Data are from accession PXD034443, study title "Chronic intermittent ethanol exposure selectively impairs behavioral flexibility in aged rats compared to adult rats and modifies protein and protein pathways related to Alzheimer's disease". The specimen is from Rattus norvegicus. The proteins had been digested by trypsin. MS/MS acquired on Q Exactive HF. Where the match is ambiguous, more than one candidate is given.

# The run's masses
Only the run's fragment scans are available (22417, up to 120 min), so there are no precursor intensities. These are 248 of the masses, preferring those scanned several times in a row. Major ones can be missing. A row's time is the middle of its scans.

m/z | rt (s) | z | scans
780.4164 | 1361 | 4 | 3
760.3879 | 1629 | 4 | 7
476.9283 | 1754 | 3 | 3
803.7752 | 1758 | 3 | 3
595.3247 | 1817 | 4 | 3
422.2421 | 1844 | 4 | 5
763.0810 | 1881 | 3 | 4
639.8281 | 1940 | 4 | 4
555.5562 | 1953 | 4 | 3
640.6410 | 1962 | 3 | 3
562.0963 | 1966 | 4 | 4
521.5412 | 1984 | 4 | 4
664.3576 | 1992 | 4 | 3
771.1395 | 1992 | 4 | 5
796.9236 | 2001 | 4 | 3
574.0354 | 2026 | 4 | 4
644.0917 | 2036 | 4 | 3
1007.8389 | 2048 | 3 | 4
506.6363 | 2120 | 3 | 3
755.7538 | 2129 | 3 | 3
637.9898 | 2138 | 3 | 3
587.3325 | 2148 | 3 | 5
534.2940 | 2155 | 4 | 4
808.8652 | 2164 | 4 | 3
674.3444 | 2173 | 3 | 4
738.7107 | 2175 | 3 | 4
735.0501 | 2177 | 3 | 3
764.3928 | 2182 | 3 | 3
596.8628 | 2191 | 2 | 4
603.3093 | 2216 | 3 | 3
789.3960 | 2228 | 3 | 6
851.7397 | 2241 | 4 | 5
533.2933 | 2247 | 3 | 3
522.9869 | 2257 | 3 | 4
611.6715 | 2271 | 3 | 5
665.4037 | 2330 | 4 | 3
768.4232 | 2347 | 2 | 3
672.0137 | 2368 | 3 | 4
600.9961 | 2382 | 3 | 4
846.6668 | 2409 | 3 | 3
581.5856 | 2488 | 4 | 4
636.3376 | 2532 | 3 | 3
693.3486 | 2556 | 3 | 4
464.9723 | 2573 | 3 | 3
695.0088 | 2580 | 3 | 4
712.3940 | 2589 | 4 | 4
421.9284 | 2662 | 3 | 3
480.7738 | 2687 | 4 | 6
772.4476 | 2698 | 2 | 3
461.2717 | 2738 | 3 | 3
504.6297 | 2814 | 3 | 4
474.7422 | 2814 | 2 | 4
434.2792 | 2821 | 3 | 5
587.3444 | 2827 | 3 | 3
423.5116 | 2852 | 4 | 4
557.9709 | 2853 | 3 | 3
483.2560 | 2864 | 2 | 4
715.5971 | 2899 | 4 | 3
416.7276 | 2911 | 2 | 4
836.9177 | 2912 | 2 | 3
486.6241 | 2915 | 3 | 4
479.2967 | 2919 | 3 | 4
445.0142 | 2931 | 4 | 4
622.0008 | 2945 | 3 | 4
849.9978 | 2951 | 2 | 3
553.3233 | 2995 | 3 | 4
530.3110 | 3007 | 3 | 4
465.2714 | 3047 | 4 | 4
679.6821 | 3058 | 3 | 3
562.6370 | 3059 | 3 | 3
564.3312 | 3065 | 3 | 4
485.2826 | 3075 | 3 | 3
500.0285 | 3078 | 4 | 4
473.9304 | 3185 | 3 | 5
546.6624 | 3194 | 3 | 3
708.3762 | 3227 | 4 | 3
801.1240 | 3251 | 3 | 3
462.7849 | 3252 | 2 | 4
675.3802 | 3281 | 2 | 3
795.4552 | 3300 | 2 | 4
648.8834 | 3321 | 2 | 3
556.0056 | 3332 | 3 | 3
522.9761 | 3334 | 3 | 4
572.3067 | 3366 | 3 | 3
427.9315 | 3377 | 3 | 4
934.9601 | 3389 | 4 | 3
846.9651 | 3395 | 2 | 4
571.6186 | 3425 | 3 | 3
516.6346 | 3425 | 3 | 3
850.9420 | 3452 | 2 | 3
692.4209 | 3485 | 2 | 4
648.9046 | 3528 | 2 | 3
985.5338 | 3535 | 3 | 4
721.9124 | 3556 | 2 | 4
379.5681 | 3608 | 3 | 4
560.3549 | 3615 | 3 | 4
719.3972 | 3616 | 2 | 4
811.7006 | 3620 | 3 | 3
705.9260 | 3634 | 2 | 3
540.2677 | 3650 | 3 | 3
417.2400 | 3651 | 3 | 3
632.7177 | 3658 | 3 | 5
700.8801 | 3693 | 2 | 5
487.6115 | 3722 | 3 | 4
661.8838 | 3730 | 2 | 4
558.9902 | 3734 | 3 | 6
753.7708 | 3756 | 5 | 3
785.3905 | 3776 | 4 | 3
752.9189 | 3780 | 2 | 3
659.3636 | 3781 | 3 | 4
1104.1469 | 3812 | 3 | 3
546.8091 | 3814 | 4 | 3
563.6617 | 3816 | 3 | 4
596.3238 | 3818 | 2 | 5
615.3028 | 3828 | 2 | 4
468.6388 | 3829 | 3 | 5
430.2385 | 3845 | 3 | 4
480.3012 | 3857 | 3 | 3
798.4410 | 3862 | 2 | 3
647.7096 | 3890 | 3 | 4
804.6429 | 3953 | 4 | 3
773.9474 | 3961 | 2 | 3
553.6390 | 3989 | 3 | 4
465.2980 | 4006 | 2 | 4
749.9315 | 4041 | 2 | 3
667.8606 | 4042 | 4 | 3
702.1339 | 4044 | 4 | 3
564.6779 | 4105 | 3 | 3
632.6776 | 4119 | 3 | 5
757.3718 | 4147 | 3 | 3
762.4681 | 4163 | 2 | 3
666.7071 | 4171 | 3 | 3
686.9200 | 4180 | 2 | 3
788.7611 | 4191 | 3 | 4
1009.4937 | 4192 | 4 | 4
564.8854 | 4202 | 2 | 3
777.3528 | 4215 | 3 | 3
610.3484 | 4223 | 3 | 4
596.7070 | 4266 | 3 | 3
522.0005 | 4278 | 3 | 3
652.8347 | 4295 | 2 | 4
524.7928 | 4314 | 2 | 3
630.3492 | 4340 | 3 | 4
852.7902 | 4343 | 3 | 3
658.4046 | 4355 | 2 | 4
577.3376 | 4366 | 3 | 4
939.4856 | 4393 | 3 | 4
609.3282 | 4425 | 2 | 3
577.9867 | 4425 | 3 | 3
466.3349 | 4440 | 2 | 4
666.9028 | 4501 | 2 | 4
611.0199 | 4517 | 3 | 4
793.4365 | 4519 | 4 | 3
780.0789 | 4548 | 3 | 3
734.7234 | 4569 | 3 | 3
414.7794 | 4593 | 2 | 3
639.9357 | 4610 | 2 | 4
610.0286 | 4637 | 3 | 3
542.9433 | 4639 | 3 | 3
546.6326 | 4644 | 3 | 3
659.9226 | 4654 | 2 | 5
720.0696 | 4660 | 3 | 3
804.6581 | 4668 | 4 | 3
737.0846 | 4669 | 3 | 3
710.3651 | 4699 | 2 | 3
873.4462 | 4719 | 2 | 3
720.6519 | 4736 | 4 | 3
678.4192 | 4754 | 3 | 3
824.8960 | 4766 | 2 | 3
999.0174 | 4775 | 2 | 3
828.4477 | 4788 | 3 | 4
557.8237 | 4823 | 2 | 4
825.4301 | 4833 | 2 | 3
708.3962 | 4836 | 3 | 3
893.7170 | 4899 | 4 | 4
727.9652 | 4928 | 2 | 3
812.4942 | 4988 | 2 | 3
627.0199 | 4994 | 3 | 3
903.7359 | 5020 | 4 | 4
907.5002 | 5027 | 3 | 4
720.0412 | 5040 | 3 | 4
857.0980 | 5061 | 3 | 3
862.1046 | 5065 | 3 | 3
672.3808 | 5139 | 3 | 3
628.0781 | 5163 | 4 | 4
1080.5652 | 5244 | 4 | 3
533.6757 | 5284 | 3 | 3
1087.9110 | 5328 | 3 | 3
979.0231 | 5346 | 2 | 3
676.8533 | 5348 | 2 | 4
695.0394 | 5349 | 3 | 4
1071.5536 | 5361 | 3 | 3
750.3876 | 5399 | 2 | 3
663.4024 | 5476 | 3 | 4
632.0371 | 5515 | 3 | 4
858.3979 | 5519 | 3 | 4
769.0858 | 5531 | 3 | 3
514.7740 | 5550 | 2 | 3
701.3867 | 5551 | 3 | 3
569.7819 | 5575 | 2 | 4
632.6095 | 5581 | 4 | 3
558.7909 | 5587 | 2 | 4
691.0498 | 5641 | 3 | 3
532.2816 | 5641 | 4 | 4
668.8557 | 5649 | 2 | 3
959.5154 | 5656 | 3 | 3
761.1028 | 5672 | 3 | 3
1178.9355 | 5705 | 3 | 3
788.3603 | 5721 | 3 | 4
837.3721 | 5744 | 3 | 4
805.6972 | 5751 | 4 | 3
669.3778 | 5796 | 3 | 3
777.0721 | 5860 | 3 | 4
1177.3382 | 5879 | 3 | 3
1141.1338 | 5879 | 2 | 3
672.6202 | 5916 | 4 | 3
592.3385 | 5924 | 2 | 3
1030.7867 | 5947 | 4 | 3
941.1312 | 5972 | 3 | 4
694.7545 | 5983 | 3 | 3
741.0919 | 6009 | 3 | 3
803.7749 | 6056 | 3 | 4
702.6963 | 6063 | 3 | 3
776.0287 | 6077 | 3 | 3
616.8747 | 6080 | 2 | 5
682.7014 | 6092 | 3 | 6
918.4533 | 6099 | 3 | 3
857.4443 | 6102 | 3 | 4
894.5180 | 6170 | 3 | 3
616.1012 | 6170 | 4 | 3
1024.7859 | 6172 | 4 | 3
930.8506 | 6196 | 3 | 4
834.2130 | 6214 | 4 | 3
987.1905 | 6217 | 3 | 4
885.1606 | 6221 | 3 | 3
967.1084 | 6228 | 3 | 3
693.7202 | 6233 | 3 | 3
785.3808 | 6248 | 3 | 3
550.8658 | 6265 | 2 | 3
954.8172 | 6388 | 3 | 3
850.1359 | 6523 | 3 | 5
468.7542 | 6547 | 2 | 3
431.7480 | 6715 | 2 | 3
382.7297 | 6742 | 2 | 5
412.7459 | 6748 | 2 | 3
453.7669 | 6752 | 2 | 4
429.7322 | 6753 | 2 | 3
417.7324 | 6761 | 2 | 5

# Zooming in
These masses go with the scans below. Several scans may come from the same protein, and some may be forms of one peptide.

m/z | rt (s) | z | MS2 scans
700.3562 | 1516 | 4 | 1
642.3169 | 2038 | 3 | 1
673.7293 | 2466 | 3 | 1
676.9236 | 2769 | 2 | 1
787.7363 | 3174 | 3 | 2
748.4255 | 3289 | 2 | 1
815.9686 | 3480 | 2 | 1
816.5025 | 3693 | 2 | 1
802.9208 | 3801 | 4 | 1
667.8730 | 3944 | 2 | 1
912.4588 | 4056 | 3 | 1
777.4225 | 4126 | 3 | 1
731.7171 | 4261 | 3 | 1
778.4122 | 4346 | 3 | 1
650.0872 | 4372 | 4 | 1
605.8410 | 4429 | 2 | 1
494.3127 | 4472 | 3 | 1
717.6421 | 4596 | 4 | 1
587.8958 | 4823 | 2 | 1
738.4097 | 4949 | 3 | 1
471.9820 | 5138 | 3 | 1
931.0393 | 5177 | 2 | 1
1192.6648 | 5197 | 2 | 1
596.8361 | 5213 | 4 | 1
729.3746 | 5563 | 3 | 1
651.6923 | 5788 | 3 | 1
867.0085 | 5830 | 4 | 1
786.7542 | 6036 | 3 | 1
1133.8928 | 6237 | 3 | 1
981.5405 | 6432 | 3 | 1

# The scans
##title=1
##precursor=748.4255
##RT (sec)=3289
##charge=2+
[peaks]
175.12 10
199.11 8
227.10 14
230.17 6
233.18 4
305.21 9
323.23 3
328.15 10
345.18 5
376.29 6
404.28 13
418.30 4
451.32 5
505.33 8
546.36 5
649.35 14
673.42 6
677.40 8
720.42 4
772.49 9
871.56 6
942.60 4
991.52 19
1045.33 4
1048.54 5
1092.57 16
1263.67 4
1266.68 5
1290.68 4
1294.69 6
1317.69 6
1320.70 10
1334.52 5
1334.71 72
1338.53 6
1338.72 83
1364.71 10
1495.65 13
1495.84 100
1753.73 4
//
Best match: (tmtpro)-VTPAVVAYSER 0.99
Peak labels:
175.12 y1
305.21 tag ion
376.29 a1
404.28 b1
505.33 b2
673.42 b4
772.49 b5
871.56 b6
942.60 b7
991.52 y9
1092.57 y10
1495.84 p

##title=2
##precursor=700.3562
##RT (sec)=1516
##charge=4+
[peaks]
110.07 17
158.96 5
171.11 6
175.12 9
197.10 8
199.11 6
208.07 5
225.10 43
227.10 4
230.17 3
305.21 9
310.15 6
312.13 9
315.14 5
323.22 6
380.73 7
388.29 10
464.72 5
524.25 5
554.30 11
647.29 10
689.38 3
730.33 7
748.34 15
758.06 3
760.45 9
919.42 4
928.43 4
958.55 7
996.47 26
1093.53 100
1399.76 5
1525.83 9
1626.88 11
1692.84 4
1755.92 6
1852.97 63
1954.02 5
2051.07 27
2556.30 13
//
Best match: SHSPTHTPTPETK(tmtpro)PPTEDELHR 0.99
Peak labels:
110.07 Imm-H
171.11 PT-CO internal
175.12 y1
197.10 a2
199.11 PT internal
225.10 b2
227.10 PE internal
305.21 tag ion
312.13 b3
315.14 b6-H2O++
464.72 b9-H2O++
554.30 y4
647.29 b6
730.33 b7-H2O
748.34 b7
760.45 PETK(tmtpro) internal
928.43 b9-H2O
958.55 PTPETK(tmtpro) internal
996.47 y8
1093.53 y9
1525.83 y10
1626.88 y11
1755.92 y12
1852.97 y13
1954.02 y14
2051.07 y15
2556.30 y20-H2O

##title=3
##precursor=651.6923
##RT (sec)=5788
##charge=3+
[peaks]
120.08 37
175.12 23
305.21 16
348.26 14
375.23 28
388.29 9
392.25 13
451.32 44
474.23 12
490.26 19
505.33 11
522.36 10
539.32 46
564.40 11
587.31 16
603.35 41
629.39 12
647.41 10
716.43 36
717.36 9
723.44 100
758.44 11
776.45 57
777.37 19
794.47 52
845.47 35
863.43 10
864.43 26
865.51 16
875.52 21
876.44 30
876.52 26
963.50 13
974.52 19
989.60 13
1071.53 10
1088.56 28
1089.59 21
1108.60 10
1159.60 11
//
Best match: (tmtpro)-SFLAAANEEILDSLR 0.99
Peak labels:
120.08 Imm-F
175.12 y1
305.21 tag ion
375.23 y3
392.25 b1
490.26 y4
539.32 b2
603.35 y5
716.43 y6
723.44 b4
794.47 b5
845.47 y7
865.51 b6
974.52 y8
1071.53 y9-NH3
1088.56 y9
1108.60 b8
1159.60 y10

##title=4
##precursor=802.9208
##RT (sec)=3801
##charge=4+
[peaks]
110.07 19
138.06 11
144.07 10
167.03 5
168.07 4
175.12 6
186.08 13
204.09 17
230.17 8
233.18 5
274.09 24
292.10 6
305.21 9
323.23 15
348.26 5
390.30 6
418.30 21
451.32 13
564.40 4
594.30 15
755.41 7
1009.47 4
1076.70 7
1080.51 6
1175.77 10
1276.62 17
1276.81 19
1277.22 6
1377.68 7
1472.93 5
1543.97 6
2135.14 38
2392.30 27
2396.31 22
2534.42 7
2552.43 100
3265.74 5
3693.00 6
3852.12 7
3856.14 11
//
Best match: (tmtpro)-IPEK(tmtpro)VTPVAATQDGFTNR with O-linked sugar of composition HexNAc1Hex1NeuAc1 (+656.228 Da) (unlocalised) 0.90
Peak labels:
138.06 ox HexNAc fragment
144.07 ox HexNAc fragment
168.07 ox HexNAc-2H2O
175.12 y1
186.08 ox HexNAc-H2O
204.09 ox HexNAc
274.09 ox NeuAc-H2O
292.10 ox NeuAc
305.21 tag ion
390.30 a1
418.30 b1
594.30 y5
1009.47 y9
1076.70 b4
1080.51 y10
1175.77 b5
1276.62 y12
1276.81 b6
1377.68 y13
1472.93 b8
1543.97 b9
2135.14 y17
2552.43 Y0

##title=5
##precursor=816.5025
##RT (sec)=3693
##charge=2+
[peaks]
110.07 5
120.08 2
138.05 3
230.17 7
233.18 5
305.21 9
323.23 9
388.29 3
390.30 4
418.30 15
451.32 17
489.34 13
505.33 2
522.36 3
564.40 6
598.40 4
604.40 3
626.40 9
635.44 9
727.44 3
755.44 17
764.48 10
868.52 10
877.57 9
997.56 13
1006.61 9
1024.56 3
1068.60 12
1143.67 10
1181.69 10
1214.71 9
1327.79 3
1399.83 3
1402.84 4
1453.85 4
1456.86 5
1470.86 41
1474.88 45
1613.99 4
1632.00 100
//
Best match: (tmtpro)-LAHEIEALK(tmtpro) 0.99
Peak labels:
110.07 Imm-H
305.21 tag ion
390.30 a1
418.30 b1
451.32 y1
489.34 b2
564.40 y2
598.40 a3
626.40 b3
635.44 y3
727.44 a4
755.44 b4
764.48 y4
868.52 b5
877.57 y5
997.56 b6
1006.61 y6
1068.60 b7
1143.67 y7
1181.69 b8
1214.71 y8
1632.00 p

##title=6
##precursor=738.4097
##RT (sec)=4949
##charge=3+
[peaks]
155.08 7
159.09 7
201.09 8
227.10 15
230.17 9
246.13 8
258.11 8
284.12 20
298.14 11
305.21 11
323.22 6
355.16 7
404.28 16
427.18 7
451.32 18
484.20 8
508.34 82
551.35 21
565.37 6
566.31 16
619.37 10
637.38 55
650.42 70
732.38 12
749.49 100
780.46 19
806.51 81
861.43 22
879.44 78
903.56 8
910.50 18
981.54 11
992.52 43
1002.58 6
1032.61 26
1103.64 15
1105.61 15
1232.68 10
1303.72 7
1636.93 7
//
Best match: (tmtpro)-VFVVGPEAEAC(cam)LEGK(tmtpro) 0.99
Peak labels:
155.08 GP internal
201.09 EA internal
227.10 PE internal
284.12 GPE internal
298.14 PEA internal
305.21 tag ion
355.16 GPEA internal
404.28 b1
427.18 PEAE internal
451.32 y1
508.34 y2
551.35 b2
619.37 y3-H2O
637.38 y3
650.42 b3
749.49 b4
806.51 b5
903.56 b6
910.50 y5
981.54 y6
1032.61 b7
1103.64 b8
1232.68 b9
1303.72 b10

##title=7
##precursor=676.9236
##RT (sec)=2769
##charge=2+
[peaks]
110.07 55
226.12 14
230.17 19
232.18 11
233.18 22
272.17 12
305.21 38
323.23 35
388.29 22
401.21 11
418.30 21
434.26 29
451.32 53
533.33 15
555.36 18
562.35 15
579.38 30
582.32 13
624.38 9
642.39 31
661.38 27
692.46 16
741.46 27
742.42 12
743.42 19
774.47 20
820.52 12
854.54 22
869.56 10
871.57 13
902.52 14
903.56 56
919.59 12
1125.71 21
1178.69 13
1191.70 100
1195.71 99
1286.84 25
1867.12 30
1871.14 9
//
Best match: (tmtpro)-LADGLQK(tmtpro) 0.30 / (tmtpro)-ELNLAGK(tmtpro) 0.30
Peak labels (best match):
305.21 tag ion
418.30 b1
451.32 y1
562.35 y2-NH3
579.38 y2
661.38 b4
692.46 y3
774.47 b5
902.52 b6

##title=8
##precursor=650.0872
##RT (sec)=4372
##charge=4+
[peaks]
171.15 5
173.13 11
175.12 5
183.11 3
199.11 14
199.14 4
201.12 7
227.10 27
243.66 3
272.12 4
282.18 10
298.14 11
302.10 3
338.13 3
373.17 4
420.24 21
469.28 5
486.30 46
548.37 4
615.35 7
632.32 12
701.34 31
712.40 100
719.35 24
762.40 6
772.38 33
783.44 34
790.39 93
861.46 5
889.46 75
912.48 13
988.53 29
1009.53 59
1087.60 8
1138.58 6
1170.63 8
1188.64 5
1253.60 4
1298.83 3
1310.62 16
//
Best match: (tmtpro)-DPDSAVVVTVGDEPEAPEPITR 0.99
Peak labels:
171.15 VV-CO internal
173.13 VT-CO internal
175.12 y1
183.11 VT-H2O internal
199.11 EP-CO internal
199.14 VV internal
201.12 VT internal
227.10 EP internal
243.66 y4++
272.12 VGD internal
298.14 PEA internal
302.10 GDE internal
373.17 DSAV internal
420.24 b1
469.28 y4-NH3
486.30 y4
615.35 y5
632.32 b3
701.34 b4-H2O
712.40 y6
719.35 b4
762.40 a5
772.38 b5-H2O
783.44 y7
790.39 b5
861.46 a6
889.46 b6
912.48 y8
988.53 b7
1009.53 y9
1087.60 b8
1138.58 y10
1170.63 b9-H2O
1188.64 b9
1253.60 y11
1310.62 y12

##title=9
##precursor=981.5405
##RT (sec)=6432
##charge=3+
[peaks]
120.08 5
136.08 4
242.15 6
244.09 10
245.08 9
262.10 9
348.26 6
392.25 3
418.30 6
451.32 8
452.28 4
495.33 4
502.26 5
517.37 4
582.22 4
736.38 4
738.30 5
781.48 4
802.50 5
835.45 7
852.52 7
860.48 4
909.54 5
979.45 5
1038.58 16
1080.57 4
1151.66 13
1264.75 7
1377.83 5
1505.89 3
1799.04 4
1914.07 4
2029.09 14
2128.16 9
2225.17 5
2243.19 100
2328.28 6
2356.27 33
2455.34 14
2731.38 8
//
Best match: (tmtpro)-IVTYAGELLLQGVHDDVDIVLLQD 0.99
Peak labels:
136.08 Imm-Y
242.15 LQ internal
244.09 y2-H2O
245.08 y2-NH3
262.10 y2
418.30 b1
517.37 b2
781.48 b4
852.52 b5
909.54 b6
1038.58 b7
1151.66 b8
1264.75 b9
1377.83 b10
1505.89 b11
1799.04 b14
1914.07 b15
2029.09 b16
2128.16 b17
2225.17 b18-H2O
2243.19 b18
2328.28 a19
2356.27 b19
2455.34 b20

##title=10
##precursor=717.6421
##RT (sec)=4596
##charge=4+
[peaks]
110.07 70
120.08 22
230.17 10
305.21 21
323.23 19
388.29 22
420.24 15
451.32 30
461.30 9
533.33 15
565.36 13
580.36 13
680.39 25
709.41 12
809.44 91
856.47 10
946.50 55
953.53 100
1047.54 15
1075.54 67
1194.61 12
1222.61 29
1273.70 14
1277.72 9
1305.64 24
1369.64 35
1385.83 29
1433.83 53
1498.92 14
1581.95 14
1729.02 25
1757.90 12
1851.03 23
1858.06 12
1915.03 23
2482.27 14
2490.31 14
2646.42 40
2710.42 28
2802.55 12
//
Best match: (tmtpro)-DLFEHEFM(ox)IK(tmtpro)PFEEK(tmtpro) 0.99
Peak labels:
110.07 Imm-H
120.08 Imm-F
305.21 tag ion
420.24 b1
451.32 y1
533.33 b2
580.36 y2
680.39 b3
709.41 y3
809.44 b4
856.47 y4
946.50 b5
953.53 y5
1047.54 a6
1075.54 b6
1194.61 a7
1222.61 b7
1305.64 b8-CH4SO
1369.64 b8
1385.83 y6
1498.92 y7
1581.95 y8-CH4SO
1729.02 y9-CH4SO
1851.03 b10-CH4SO
1858.06 y10-CH4SO
1915.03 b10

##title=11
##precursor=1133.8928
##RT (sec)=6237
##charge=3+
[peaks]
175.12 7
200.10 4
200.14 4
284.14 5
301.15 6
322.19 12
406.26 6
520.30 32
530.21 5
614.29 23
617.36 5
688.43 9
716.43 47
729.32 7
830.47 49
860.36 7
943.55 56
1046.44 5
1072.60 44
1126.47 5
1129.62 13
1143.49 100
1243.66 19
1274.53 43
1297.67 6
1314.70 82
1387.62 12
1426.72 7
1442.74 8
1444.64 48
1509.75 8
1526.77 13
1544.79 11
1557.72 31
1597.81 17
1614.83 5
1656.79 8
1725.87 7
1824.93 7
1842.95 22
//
Best match: (tmtpro)-TNPVNIEGNAETAQVLGLMPWMDYEFR 0.99
Peak labels:
175.12 y1
200.10 AQ internal
284.14 PW internal
301.15 TAQ internal
322.19 y2
406.26 b1
520.30 b2
530.21 PWMD internal
614.29 y4
617.36 b3
688.43 a4
716.43 b4
729.32 y5
830.47 b5
860.36 y6
943.55 b6
1046.44 y7
1072.60 b7
1126.47 y8-NH3
1129.62 b8
1143.49 y8
1243.66 b9
1274.53 y9
1297.67 b10-NH3
1314.70 b10
1387.62 y10
1426.72 b11-NH3
1444.64 y11
1526.77 b12-H2O
1544.79 b12
1557.72 y12
1597.81 b13-H2O
1656.79 y13
1725.87 b14-H2O
1824.93 b15-H2O
1842.95 b15

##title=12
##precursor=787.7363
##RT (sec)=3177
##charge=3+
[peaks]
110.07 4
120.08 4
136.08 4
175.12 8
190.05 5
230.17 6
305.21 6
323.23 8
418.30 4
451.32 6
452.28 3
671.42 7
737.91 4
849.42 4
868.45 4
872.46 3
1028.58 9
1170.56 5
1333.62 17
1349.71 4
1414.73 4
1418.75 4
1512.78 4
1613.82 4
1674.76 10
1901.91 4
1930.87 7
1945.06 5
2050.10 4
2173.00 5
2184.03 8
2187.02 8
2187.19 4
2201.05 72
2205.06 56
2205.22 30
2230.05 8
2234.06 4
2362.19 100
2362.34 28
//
Best match: (tmtpro)-NLRPQDYASYTC(cam)QVSVR 0.90
Peak labels:
136.08 Imm-Y
175.12 y1
305.21 tag ion
671.42 b3-NH3
849.42 y7
1028.58 b6
1170.56 y10
1333.62 y11
1349.71 b9
1512.78 b10
1613.82 b11
1901.91 b13

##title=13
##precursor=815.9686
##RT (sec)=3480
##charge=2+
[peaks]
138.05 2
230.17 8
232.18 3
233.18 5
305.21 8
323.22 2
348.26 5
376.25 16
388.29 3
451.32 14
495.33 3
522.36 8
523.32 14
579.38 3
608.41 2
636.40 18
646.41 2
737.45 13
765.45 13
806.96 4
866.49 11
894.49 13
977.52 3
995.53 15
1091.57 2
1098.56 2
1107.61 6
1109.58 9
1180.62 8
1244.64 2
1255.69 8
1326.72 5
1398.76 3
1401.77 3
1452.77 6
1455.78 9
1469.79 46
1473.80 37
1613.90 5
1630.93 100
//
Best match: (tmtpro)-AFLEETNAK(tmtpro) 0.99
Peak labels:
305.21 tag ion
348.26 a1
376.25 b1
451.32 y1
495.33 a2
522.36 y2
523.32 b2
608.41 a3
636.40 b3
737.45 y4
765.45 b4
806.96 p-H2O++
866.49 y5
894.49 b5
977.52 b6-H2O
995.53 b6
1091.57 b7-H2O
1109.58 b7
1180.62 b8
1255.69 y8
1630.93 p

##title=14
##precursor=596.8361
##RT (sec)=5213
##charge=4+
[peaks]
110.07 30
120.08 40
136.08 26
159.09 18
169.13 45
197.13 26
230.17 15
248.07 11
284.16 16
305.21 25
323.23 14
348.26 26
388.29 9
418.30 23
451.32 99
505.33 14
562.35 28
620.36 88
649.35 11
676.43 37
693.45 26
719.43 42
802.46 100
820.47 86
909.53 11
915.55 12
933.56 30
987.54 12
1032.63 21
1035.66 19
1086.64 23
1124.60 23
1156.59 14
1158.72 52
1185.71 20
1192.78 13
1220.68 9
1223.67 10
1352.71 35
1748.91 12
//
Best match: (tmtpro)-LSDVTLVPVSC(cam)SELEK(tmtpro) 0.99
Peak labels:
169.13 VP-CO internal
197.13 VP internal
248.07 SC(cam) internal
284.16 PVS internal
305.21 tag ion
418.30 b1
451.32 y1
505.33 b2
562.35 y2-H2O
620.36 b3
693.45 y3
719.43 b4
802.46 b5-H2O
820.47 b5
909.53 y5
915.55 b6-H2O
933.56 b6
1032.63 b7
1156.59 y7
1352.71 y9

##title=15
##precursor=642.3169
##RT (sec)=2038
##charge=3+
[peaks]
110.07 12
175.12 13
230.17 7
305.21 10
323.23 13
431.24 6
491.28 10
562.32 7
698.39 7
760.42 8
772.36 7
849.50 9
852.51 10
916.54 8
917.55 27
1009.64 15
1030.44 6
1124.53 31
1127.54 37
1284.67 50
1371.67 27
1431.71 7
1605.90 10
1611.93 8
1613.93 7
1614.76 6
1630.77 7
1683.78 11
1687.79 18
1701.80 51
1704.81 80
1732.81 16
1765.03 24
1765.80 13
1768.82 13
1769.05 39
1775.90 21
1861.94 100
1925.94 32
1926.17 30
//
Best match: (tmtpro)-ADALREEM(ox)EEAANR 0.90
Peak labels:
175.12 y1
305.21 tag ion
431.24 y4
491.28 b2
562.32 b3
772.36 y7-CH4SO
1030.44 y9-CH4SO
1732.81 b13-H2O

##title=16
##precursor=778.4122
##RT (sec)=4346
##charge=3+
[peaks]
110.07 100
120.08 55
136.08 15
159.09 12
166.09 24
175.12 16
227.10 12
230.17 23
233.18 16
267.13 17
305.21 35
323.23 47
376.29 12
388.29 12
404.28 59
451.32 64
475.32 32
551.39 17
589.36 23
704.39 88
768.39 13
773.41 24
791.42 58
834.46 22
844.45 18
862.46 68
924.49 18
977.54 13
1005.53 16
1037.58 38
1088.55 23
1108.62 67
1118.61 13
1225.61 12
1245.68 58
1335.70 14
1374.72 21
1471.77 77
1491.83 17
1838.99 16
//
Best match: (tmtpro)-VANDSAPEHALRPGFLSTF 0.99
Peak labels:
110.07 Imm-H
120.08 Imm-F
166.09 y1
227.10 PE internal
267.13 y2
305.21 tag ion
376.29 a1
404.28 b1
475.32 b2
589.36 b3
704.39 b4
768.39 y7
773.41 b5-H2O
791.42 b5
834.46 a6
844.45 b6-H2O
862.46 b6
924.49 y8
1037.58 y9
1088.55 b8
1108.62 y10
1225.61 b9
1245.68 y11
1374.72 y12
1471.77 y13

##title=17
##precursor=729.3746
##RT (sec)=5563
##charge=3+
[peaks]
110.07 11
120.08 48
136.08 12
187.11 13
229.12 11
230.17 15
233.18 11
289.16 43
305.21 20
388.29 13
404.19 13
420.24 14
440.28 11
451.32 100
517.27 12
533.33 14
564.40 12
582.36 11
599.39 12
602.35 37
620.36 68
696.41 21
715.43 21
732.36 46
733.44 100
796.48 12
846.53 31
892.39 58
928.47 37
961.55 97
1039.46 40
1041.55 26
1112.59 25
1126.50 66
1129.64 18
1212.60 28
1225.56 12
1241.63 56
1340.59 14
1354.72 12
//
Best match: (tmtpro)-DLSLLDVSFC(cam)SQIDNR 0.99
Peak labels:
120.08 Imm-F
187.11 VS internal
229.12 LD internal
289.16 y2
305.21 tag ion
404.19 y3
420.24 b1
517.27 y4
533.33 b2
602.35 b3-H2O
620.36 b3
715.43 b4-H2O
732.36 y6
733.44 b4
846.53 b5
892.39 y7
961.55 b6
1039.46 y8
1126.50 y9
1129.64 b8-H2O
1225.56 y10
1340.59 y11

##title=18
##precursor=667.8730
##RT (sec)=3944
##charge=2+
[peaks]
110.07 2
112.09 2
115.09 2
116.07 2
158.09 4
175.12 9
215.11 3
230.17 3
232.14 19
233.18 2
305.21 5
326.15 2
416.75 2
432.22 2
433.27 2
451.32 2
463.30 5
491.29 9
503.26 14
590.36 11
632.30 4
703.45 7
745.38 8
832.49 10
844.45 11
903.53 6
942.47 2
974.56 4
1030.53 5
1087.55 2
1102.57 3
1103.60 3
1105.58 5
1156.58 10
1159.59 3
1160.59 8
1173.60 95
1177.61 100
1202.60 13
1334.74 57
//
Best match: (tmtpro)-WVIEAAEGR 0.99
Peak labels:
112.09 Imm-R-NH3
158.09 y1-NH3
175.12 y1
215.11 y2-NH3
232.14 y2
305.21 tag ion
432.22 y4
463.30 a1
491.29 b1
503.26 y5
590.36 b2
632.30 y6
703.45 b3
745.38 y7
832.49 b4
844.45 y8
903.53 b5
974.56 b6
1103.60 b7
1334.74 p

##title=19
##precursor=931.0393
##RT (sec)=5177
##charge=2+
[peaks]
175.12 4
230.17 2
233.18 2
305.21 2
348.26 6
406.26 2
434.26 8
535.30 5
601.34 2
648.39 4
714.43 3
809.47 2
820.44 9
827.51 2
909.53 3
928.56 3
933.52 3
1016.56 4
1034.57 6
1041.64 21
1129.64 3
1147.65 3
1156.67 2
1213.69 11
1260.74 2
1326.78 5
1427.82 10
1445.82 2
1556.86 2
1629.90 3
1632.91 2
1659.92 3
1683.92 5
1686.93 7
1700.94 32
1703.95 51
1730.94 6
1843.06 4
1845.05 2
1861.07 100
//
Best match: (tmtpro)-ETIGDLTILNAQLR 0.99
Peak labels:
175.12 y1
305.21 tag ion
406.26 a1
434.26 b1
535.30 b2
601.34 y5
648.39 b3
714.43 y6
820.44 b5
827.51 y7
928.56 y8
933.52 b6
1016.56 b7-H2O
1034.57 b7
1041.64 y9
1129.64 b8-H2O
1147.65 b8
1156.67 y10
1213.69 y11
1260.74 b9
1326.78 y12
1427.82 y13
1445.82 b11
1861.07 p

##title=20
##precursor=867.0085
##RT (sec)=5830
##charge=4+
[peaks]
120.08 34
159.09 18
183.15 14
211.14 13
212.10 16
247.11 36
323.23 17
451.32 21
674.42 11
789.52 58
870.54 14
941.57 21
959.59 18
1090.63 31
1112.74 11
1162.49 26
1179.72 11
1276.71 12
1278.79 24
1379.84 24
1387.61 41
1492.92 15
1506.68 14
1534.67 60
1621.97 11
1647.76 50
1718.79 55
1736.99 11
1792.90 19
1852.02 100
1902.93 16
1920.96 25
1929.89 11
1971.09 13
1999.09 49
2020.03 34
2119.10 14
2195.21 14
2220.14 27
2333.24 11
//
Best match: (tmtpro)-LQQLTAMWLSDNQSK(tmtpro)PLIPLQK(tmtpro) 0.90
Peak labels:
159.09 Imm-W
451.32 y1
674.42 b3
789.52 y4
870.54 b5-H2O
941.57 b6-H2O
959.59 b6
1090.63 b7
1112.74 y7
1276.71 b8

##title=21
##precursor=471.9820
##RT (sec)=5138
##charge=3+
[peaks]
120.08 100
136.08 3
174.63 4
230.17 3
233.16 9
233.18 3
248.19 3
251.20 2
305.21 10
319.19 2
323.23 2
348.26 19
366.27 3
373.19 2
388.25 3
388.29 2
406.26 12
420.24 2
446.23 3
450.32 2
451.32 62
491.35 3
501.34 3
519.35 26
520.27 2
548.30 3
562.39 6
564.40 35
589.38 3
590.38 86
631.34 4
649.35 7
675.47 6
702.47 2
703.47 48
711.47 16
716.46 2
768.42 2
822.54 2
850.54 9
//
Best match: (tmtpro)-LTALLFK(tmtpro) 0.25 / (tmtpro)-LTAIFLK(tmtpro) 0.05 / (tmtpro)-TLIAIFK(tmtpro) 0.05
Peak labels (best match):
120.08 Imm-F
305.21 tag ion
451.32 y1
491.35 a2
501.34 b2-H2O
519.35 b2
562.39 a3
590.38 b3
675.47 a4
703.47 b4
711.47 y3

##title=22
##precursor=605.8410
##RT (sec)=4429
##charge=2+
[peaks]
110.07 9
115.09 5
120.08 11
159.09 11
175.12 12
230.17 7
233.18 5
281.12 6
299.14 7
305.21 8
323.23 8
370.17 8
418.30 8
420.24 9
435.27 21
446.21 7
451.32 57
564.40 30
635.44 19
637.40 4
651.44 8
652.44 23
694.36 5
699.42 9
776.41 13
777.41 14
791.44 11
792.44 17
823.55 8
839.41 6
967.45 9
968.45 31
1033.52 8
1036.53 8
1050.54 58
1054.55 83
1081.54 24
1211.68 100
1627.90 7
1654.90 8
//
Best match: (tmtpro)-DLQDIFR 0.35 / (tmtpro)-DLQDLFR 0.35
Peak labels (best match):
120.08 Imm-F
175.12 y1
305.21 tag ion
420.24 b1
435.27 y3
776.41 b4
791.44 y6

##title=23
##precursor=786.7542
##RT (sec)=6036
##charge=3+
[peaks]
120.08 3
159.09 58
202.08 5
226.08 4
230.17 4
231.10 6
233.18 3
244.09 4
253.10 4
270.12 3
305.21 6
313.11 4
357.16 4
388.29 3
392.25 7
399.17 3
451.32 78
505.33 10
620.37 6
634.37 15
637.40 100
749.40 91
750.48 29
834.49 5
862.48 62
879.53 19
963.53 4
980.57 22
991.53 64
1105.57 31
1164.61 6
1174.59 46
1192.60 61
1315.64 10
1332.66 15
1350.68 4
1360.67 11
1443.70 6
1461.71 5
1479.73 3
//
Best match: (tmtpro)-SIEDIENSWTELWK(tmtpro) 0.99
Peak labels:
159.09 Imm-W
202.08 NS internal
226.08 EN-H2O internal
231.10 TE internal
244.09 EN internal
305.21 tag ion
392.25 b1
451.32 y1
505.33 b2
620.37 y2-NH3
634.37 b3
637.40 y2
749.40 b4
750.48 y3
834.49 a5
862.48 b5
879.53 y4
963.53 a6
980.57 y5
991.53 b6
1105.57 b7
1164.61 a8
1174.59 b8-H2O
1192.60 b8
1360.67 b9-H2O
1461.71 b10-H2O
1479.73 b10

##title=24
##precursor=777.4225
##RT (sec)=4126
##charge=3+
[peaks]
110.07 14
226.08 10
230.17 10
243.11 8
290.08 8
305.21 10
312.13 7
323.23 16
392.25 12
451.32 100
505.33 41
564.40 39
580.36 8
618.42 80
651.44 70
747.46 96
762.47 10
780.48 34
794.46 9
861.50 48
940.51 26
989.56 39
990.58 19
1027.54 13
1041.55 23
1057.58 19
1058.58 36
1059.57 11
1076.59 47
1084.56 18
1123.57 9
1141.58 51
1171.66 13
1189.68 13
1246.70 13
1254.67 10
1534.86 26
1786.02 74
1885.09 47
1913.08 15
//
Best match: (tmtpro)-SLLENQSLGGSC(cam)ESLK(tmtpro) 0.99
Peak labels:
243.11 NQ internal
290.08 C(cam)E internal
305.21 tag ion
392.25 b1
451.32 y1
505.33 b2
564.40 y2
618.42 b3
651.44 y3
747.46 b4
762.47 y4-H2O
780.48 y4
861.50 b5
940.51 y5
989.56 b6
1027.54 y6
1058.58 b7-H2O
1059.57 b7-NH3
1076.59 b7
1084.56 y7
1123.57 y8-H2O
1141.58 y8
1171.66 b8-H2O
1189.68 b8
1246.70 b9
1254.67 y9

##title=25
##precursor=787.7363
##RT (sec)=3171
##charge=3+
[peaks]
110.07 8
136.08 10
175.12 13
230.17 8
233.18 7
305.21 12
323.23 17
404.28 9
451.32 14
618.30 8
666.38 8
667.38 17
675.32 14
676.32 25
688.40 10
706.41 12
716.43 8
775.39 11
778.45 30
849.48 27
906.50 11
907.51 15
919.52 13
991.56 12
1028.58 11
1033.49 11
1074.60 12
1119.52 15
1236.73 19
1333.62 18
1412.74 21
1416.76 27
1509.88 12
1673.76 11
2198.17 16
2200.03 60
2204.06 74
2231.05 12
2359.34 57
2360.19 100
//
Same precursor as scan 12 and at about the same time. The peaks in common include that scan's b6, y1 and y11.
Best match: (tmtpro)-NLRPQDYASYTC(cam)QVSVR 0.60
Peak labels:
136.08 Imm-Y
175.12 y1
305.21 tag ion
1028.58 b6
1333.62 y11
1673.76 y14

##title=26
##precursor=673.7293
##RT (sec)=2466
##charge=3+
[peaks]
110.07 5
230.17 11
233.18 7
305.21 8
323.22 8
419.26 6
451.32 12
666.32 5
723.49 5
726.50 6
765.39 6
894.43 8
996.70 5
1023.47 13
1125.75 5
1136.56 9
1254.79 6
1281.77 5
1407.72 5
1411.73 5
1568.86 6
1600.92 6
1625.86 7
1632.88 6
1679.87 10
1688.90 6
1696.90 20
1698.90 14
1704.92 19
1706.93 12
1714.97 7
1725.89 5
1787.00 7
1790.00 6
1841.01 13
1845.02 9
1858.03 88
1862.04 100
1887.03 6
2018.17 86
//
Best match: (tmtpro)-NC(cam)SVEEIK(tmtpro)K(tmtpro) 0.99
Peak labels:
305.21 tag ion
419.26 b1
451.32 y1
666.32 b3
765.39 b4
894.43 b5
996.70 y3
1023.47 b6
1125.75 y4
1136.56 b7
1254.79 y5
1568.86 b8
1600.92 y8

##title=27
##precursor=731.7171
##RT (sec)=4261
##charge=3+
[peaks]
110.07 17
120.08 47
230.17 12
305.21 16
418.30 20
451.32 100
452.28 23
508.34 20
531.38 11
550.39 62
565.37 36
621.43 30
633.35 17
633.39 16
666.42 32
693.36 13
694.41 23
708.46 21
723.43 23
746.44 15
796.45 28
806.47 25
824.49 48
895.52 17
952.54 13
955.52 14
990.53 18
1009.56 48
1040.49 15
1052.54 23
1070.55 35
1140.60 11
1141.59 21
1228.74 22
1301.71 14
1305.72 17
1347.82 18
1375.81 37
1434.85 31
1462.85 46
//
Best match: (tmtpro)-FITGTMDAGDGDSAVK(tmtpro) 0.99
Peak labels:
120.08 Imm-F
305.21 tag ion
451.32 y1
452.28 b1
550.39 y2
565.37 b2
621.43 y3
666.42 b3
708.46 y4
723.43 b4
806.47 b5-H2O
824.49 b5
955.52 b6
1070.55 b7
1141.59 b8

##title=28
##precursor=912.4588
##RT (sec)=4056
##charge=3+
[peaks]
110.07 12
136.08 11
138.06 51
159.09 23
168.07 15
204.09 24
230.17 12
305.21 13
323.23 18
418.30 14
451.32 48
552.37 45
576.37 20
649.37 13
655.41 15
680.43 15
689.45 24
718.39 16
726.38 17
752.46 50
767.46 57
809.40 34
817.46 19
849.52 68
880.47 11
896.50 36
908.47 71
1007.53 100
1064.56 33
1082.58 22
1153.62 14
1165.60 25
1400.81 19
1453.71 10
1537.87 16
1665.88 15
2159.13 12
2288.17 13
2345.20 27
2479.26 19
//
Best match: (tmtpro)-LAC(cam)C(cam)VVGTSNSEAWESQTK(tmtpro) 0.99
Peak labels:
159.09 Imm-W
305.21 tag ion
418.30 b1
451.32 y1
552.37 y2
649.37 b3
680.43 y3
767.46 y4
809.40 b4
880.47 a5
896.50 y5
908.47 b5
1007.53 b6
1064.56 b7
1082.58 y6
1153.62 y7
1165.60 b8
1453.71 b11

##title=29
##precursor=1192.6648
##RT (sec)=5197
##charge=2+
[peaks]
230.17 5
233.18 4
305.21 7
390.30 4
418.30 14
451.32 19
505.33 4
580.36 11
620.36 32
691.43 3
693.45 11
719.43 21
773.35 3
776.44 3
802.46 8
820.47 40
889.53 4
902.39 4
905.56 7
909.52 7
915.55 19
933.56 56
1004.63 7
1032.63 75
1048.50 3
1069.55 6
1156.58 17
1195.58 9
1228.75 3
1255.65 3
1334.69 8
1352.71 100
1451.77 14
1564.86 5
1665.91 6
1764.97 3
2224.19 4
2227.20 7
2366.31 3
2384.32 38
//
Same neutral mass as scan 14, in a different charge state and at about the same time. Shared peaks include scan 14's b5, b6, b7, y1, y3, y5, y7 and y9.
Best match: (tmtpro)-LSDVTLVPVSC(cam)SELEK(tmtpro) 0.99
Peak labels:
305.21 tag ion
390.30 a1
418.30 b1
451.32 y1
505.33 b2
580.36 y2
620.36 b3
691.43 a4
693.45 y3
719.43 b4
802.46 b5-H2O
820.47 b5
905.56 a6
909.52 y5
915.55 b6-H2O
933.56 b6
1004.63 a7
1032.63 b7
1069.55 y6
1156.58 y7
1228.75 b9
1255.65 y8
1334.69 y9-H2O
1352.71 y9
1451.77 y10
1564.86 y11
1665.91 y12
1764.97 y13
2384.32 p

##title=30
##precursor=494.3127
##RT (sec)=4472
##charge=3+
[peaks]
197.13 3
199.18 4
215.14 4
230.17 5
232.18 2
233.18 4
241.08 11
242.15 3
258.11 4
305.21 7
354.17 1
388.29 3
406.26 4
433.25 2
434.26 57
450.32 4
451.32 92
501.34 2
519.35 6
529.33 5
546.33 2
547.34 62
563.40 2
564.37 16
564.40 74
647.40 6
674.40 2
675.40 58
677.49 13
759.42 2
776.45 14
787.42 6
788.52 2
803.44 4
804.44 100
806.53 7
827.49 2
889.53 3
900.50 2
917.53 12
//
Best match: (tmtpro)-ELQELLK(tmtpro) 0.90 / (tmtpro)-EIQELIK(tmtpro) 0.05
Peak labels (best match):
242.15 LQ internal
258.11 QE internal
305.21 tag ion
406.26 a1
434.26 b1
451.32 y1
519.35 a2
529.33 b2-H2O
547.34 b2
564.40 y2
647.40 a3
675.40 b3
677.49 y3
776.45 a4
787.42 b4-NH3
788.52 y4-H2O
804.44 b4
806.53 y4
889.53 a5
900.50 b5-NH3
917.53 b5

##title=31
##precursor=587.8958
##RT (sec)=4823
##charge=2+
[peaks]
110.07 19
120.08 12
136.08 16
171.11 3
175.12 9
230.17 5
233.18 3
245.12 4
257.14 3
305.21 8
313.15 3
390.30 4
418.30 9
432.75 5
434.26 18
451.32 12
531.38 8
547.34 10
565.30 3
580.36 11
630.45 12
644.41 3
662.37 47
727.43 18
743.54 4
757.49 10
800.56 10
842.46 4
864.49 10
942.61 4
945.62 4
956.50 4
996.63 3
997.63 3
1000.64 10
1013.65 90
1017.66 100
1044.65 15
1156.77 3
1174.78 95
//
Best match: (tmtpro)-ILVIGLSR 0.45 / (tmtpro)-LLVLGLSR 0.45
Peak labels (best match):
175.12 y1
245.12 y2-NH3
305.21 tag ion
390.30 a1
418.30 b1
531.38 b2
630.45 b3
644.41 y6
743.54 b4
757.49 y7
800.56 b5
1174.78 p

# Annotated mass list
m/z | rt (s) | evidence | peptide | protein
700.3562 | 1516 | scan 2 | SHSPTHTPTPETK(tmtpro)PPTEDELHR | Rgs7
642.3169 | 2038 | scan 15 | (tmtpro)-ADALREEM(ox)EEAANR | Arhgap44
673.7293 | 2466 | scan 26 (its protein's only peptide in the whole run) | (tmtpro)-NC(cam)SVEEIK(tmtpro)K(tmtpro) | Caap1 (rests on one peptide)
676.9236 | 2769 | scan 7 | (tmtpro)-LADGLQK(tmtpro) (only a guess) | -
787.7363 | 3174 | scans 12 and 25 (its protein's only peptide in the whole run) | (tmtpro)-NLRPQDYASYTC(cam)QVSVR | Mdga1 (rests on one peptide)
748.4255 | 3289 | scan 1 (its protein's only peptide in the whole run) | (tmtpro)-VTPAVVAYSER | Hspa14 (rests on one peptide)
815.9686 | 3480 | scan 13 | (tmtpro)-AFLEETNAK(tmtpro) | Dock10
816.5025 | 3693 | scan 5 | (tmtpro)-LAHEIEALK(tmtpro) | Nrdc
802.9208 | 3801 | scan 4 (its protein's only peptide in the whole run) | (tmtpro)-IPEK(tmtpro)VTPVAATQDGFTNR + O-linked sugar of composition HexNAc1Hex1NeuAc1 (+656.228 Da) (site open) | Scg3 (rests on one peptide)
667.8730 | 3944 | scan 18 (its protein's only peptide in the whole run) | (tmtpro)-WVIEAAEGR | Sez6l2 (rests on one peptide)
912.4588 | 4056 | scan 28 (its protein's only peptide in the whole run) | (tmtpro)-LAC(cam)C(cam)VVGTSNSEAWESQTK(tmtpro) | Sod3 (rests on one peptide)
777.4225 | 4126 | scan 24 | (tmtpro)-SLLENQSLGGSC(cam)ESLK(tmtpro) | Golgb1
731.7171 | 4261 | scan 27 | (tmtpro)-FITGTMDAGDGDSAVK(tmtpro) | Golgb1
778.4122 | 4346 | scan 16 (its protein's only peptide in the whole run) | (tmtpro)-VANDSAPEHALRPGFLSTF | Lamtor3 (rests on one peptide)
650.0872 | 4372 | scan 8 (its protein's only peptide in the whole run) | (tmtpro)-DPDSAVVVTVGDEPEAPEPITR | Snph (rests on one peptide)
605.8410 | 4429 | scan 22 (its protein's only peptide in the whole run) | (tmtpro)-DLQDIFR (only a guess) | Sppl2b (or a close relative), if the peptide is right (rests on one peptide)
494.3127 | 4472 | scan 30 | (tmtpro)-ELQELLK(tmtpro) | Golgb1
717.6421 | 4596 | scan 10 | (tmtpro)-DLFEHEFM(ox)IK(tmtpro)PFEEK(tmtpro) | Dock10
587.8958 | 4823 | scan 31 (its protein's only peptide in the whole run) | (tmtpro)-ILVIGLSR (I or L uncertain) | Ints1 (rests on one peptide)
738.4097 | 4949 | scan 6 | (tmtpro)-VFVVGPEAEAC(cam)LEGK(tmtpro) | Scaf1
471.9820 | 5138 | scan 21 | (tmtpro)-LTALLFK(tmtpro) (only a guess) | Scaf1 (or a close relative), if the peptide is right
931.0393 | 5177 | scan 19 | (tmtpro)-ETIGDLTILNAQLR | Cntn2
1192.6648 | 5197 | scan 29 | (tmtpro)-LSDVTLVPVSC(cam)SELEK(tmtpro) | Ddah2
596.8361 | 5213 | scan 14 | (tmtpro)-LSDVTLVPVSC(cam)SELEK(tmtpro) | Ddah2
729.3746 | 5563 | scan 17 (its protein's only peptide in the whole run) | (tmtpro)-DLSLLDVSFC(cam)SQIDNR | Fbxl4 (rests on one peptide)
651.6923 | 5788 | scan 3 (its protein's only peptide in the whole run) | (tmtpro)-SFLAAANEEILDSLR | Bptf (rests on one peptide)
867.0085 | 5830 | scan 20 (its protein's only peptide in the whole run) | (tmtpro)-LQQLTAMWLSDNQSK(tmtpro)PLIPLQK(tmtpro) | Erbin (rests on one peptide)
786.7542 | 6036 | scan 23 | (tmtpro)-SIEDIENSWTELWK(tmtpro) | Nrdc
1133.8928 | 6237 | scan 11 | (tmtpro)-TNPVNIEGNAETAQVLGLMPWMDYEFR | Cntn2
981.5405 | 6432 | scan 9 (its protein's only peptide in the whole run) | (tmtpro)-IVTYAGELLLQGVHDDVDIVLLQD | Abracl (rests on one peptide)

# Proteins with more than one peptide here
- Scans 5 and 23: 2 peptides of Nardilysin (Nrdc, P47245). These scans cover residues 643-656 and 1064-1072 of its 1161 residues.
- Scans 10 and 13: 2 peptides of Dedicator of cytokinesis 10 (Dock10, A0ABK0KZN9). These scans cover residues 388-402 and 2094-2102 of its 2209 residues.
- Scans 11 and 19: 2 peptides of Contactin-2 (Cntn2, G3V758). These scans cover residues 569-582 and 660-686 of its 1040 residues.
- Scans 24, 27 and 30: 3 peptides of Golgin B1 (Golgb1, G3V6A8). These scans cover residues 1115-1130, 1536-1551 and 1986-1992 of its 3228 residues.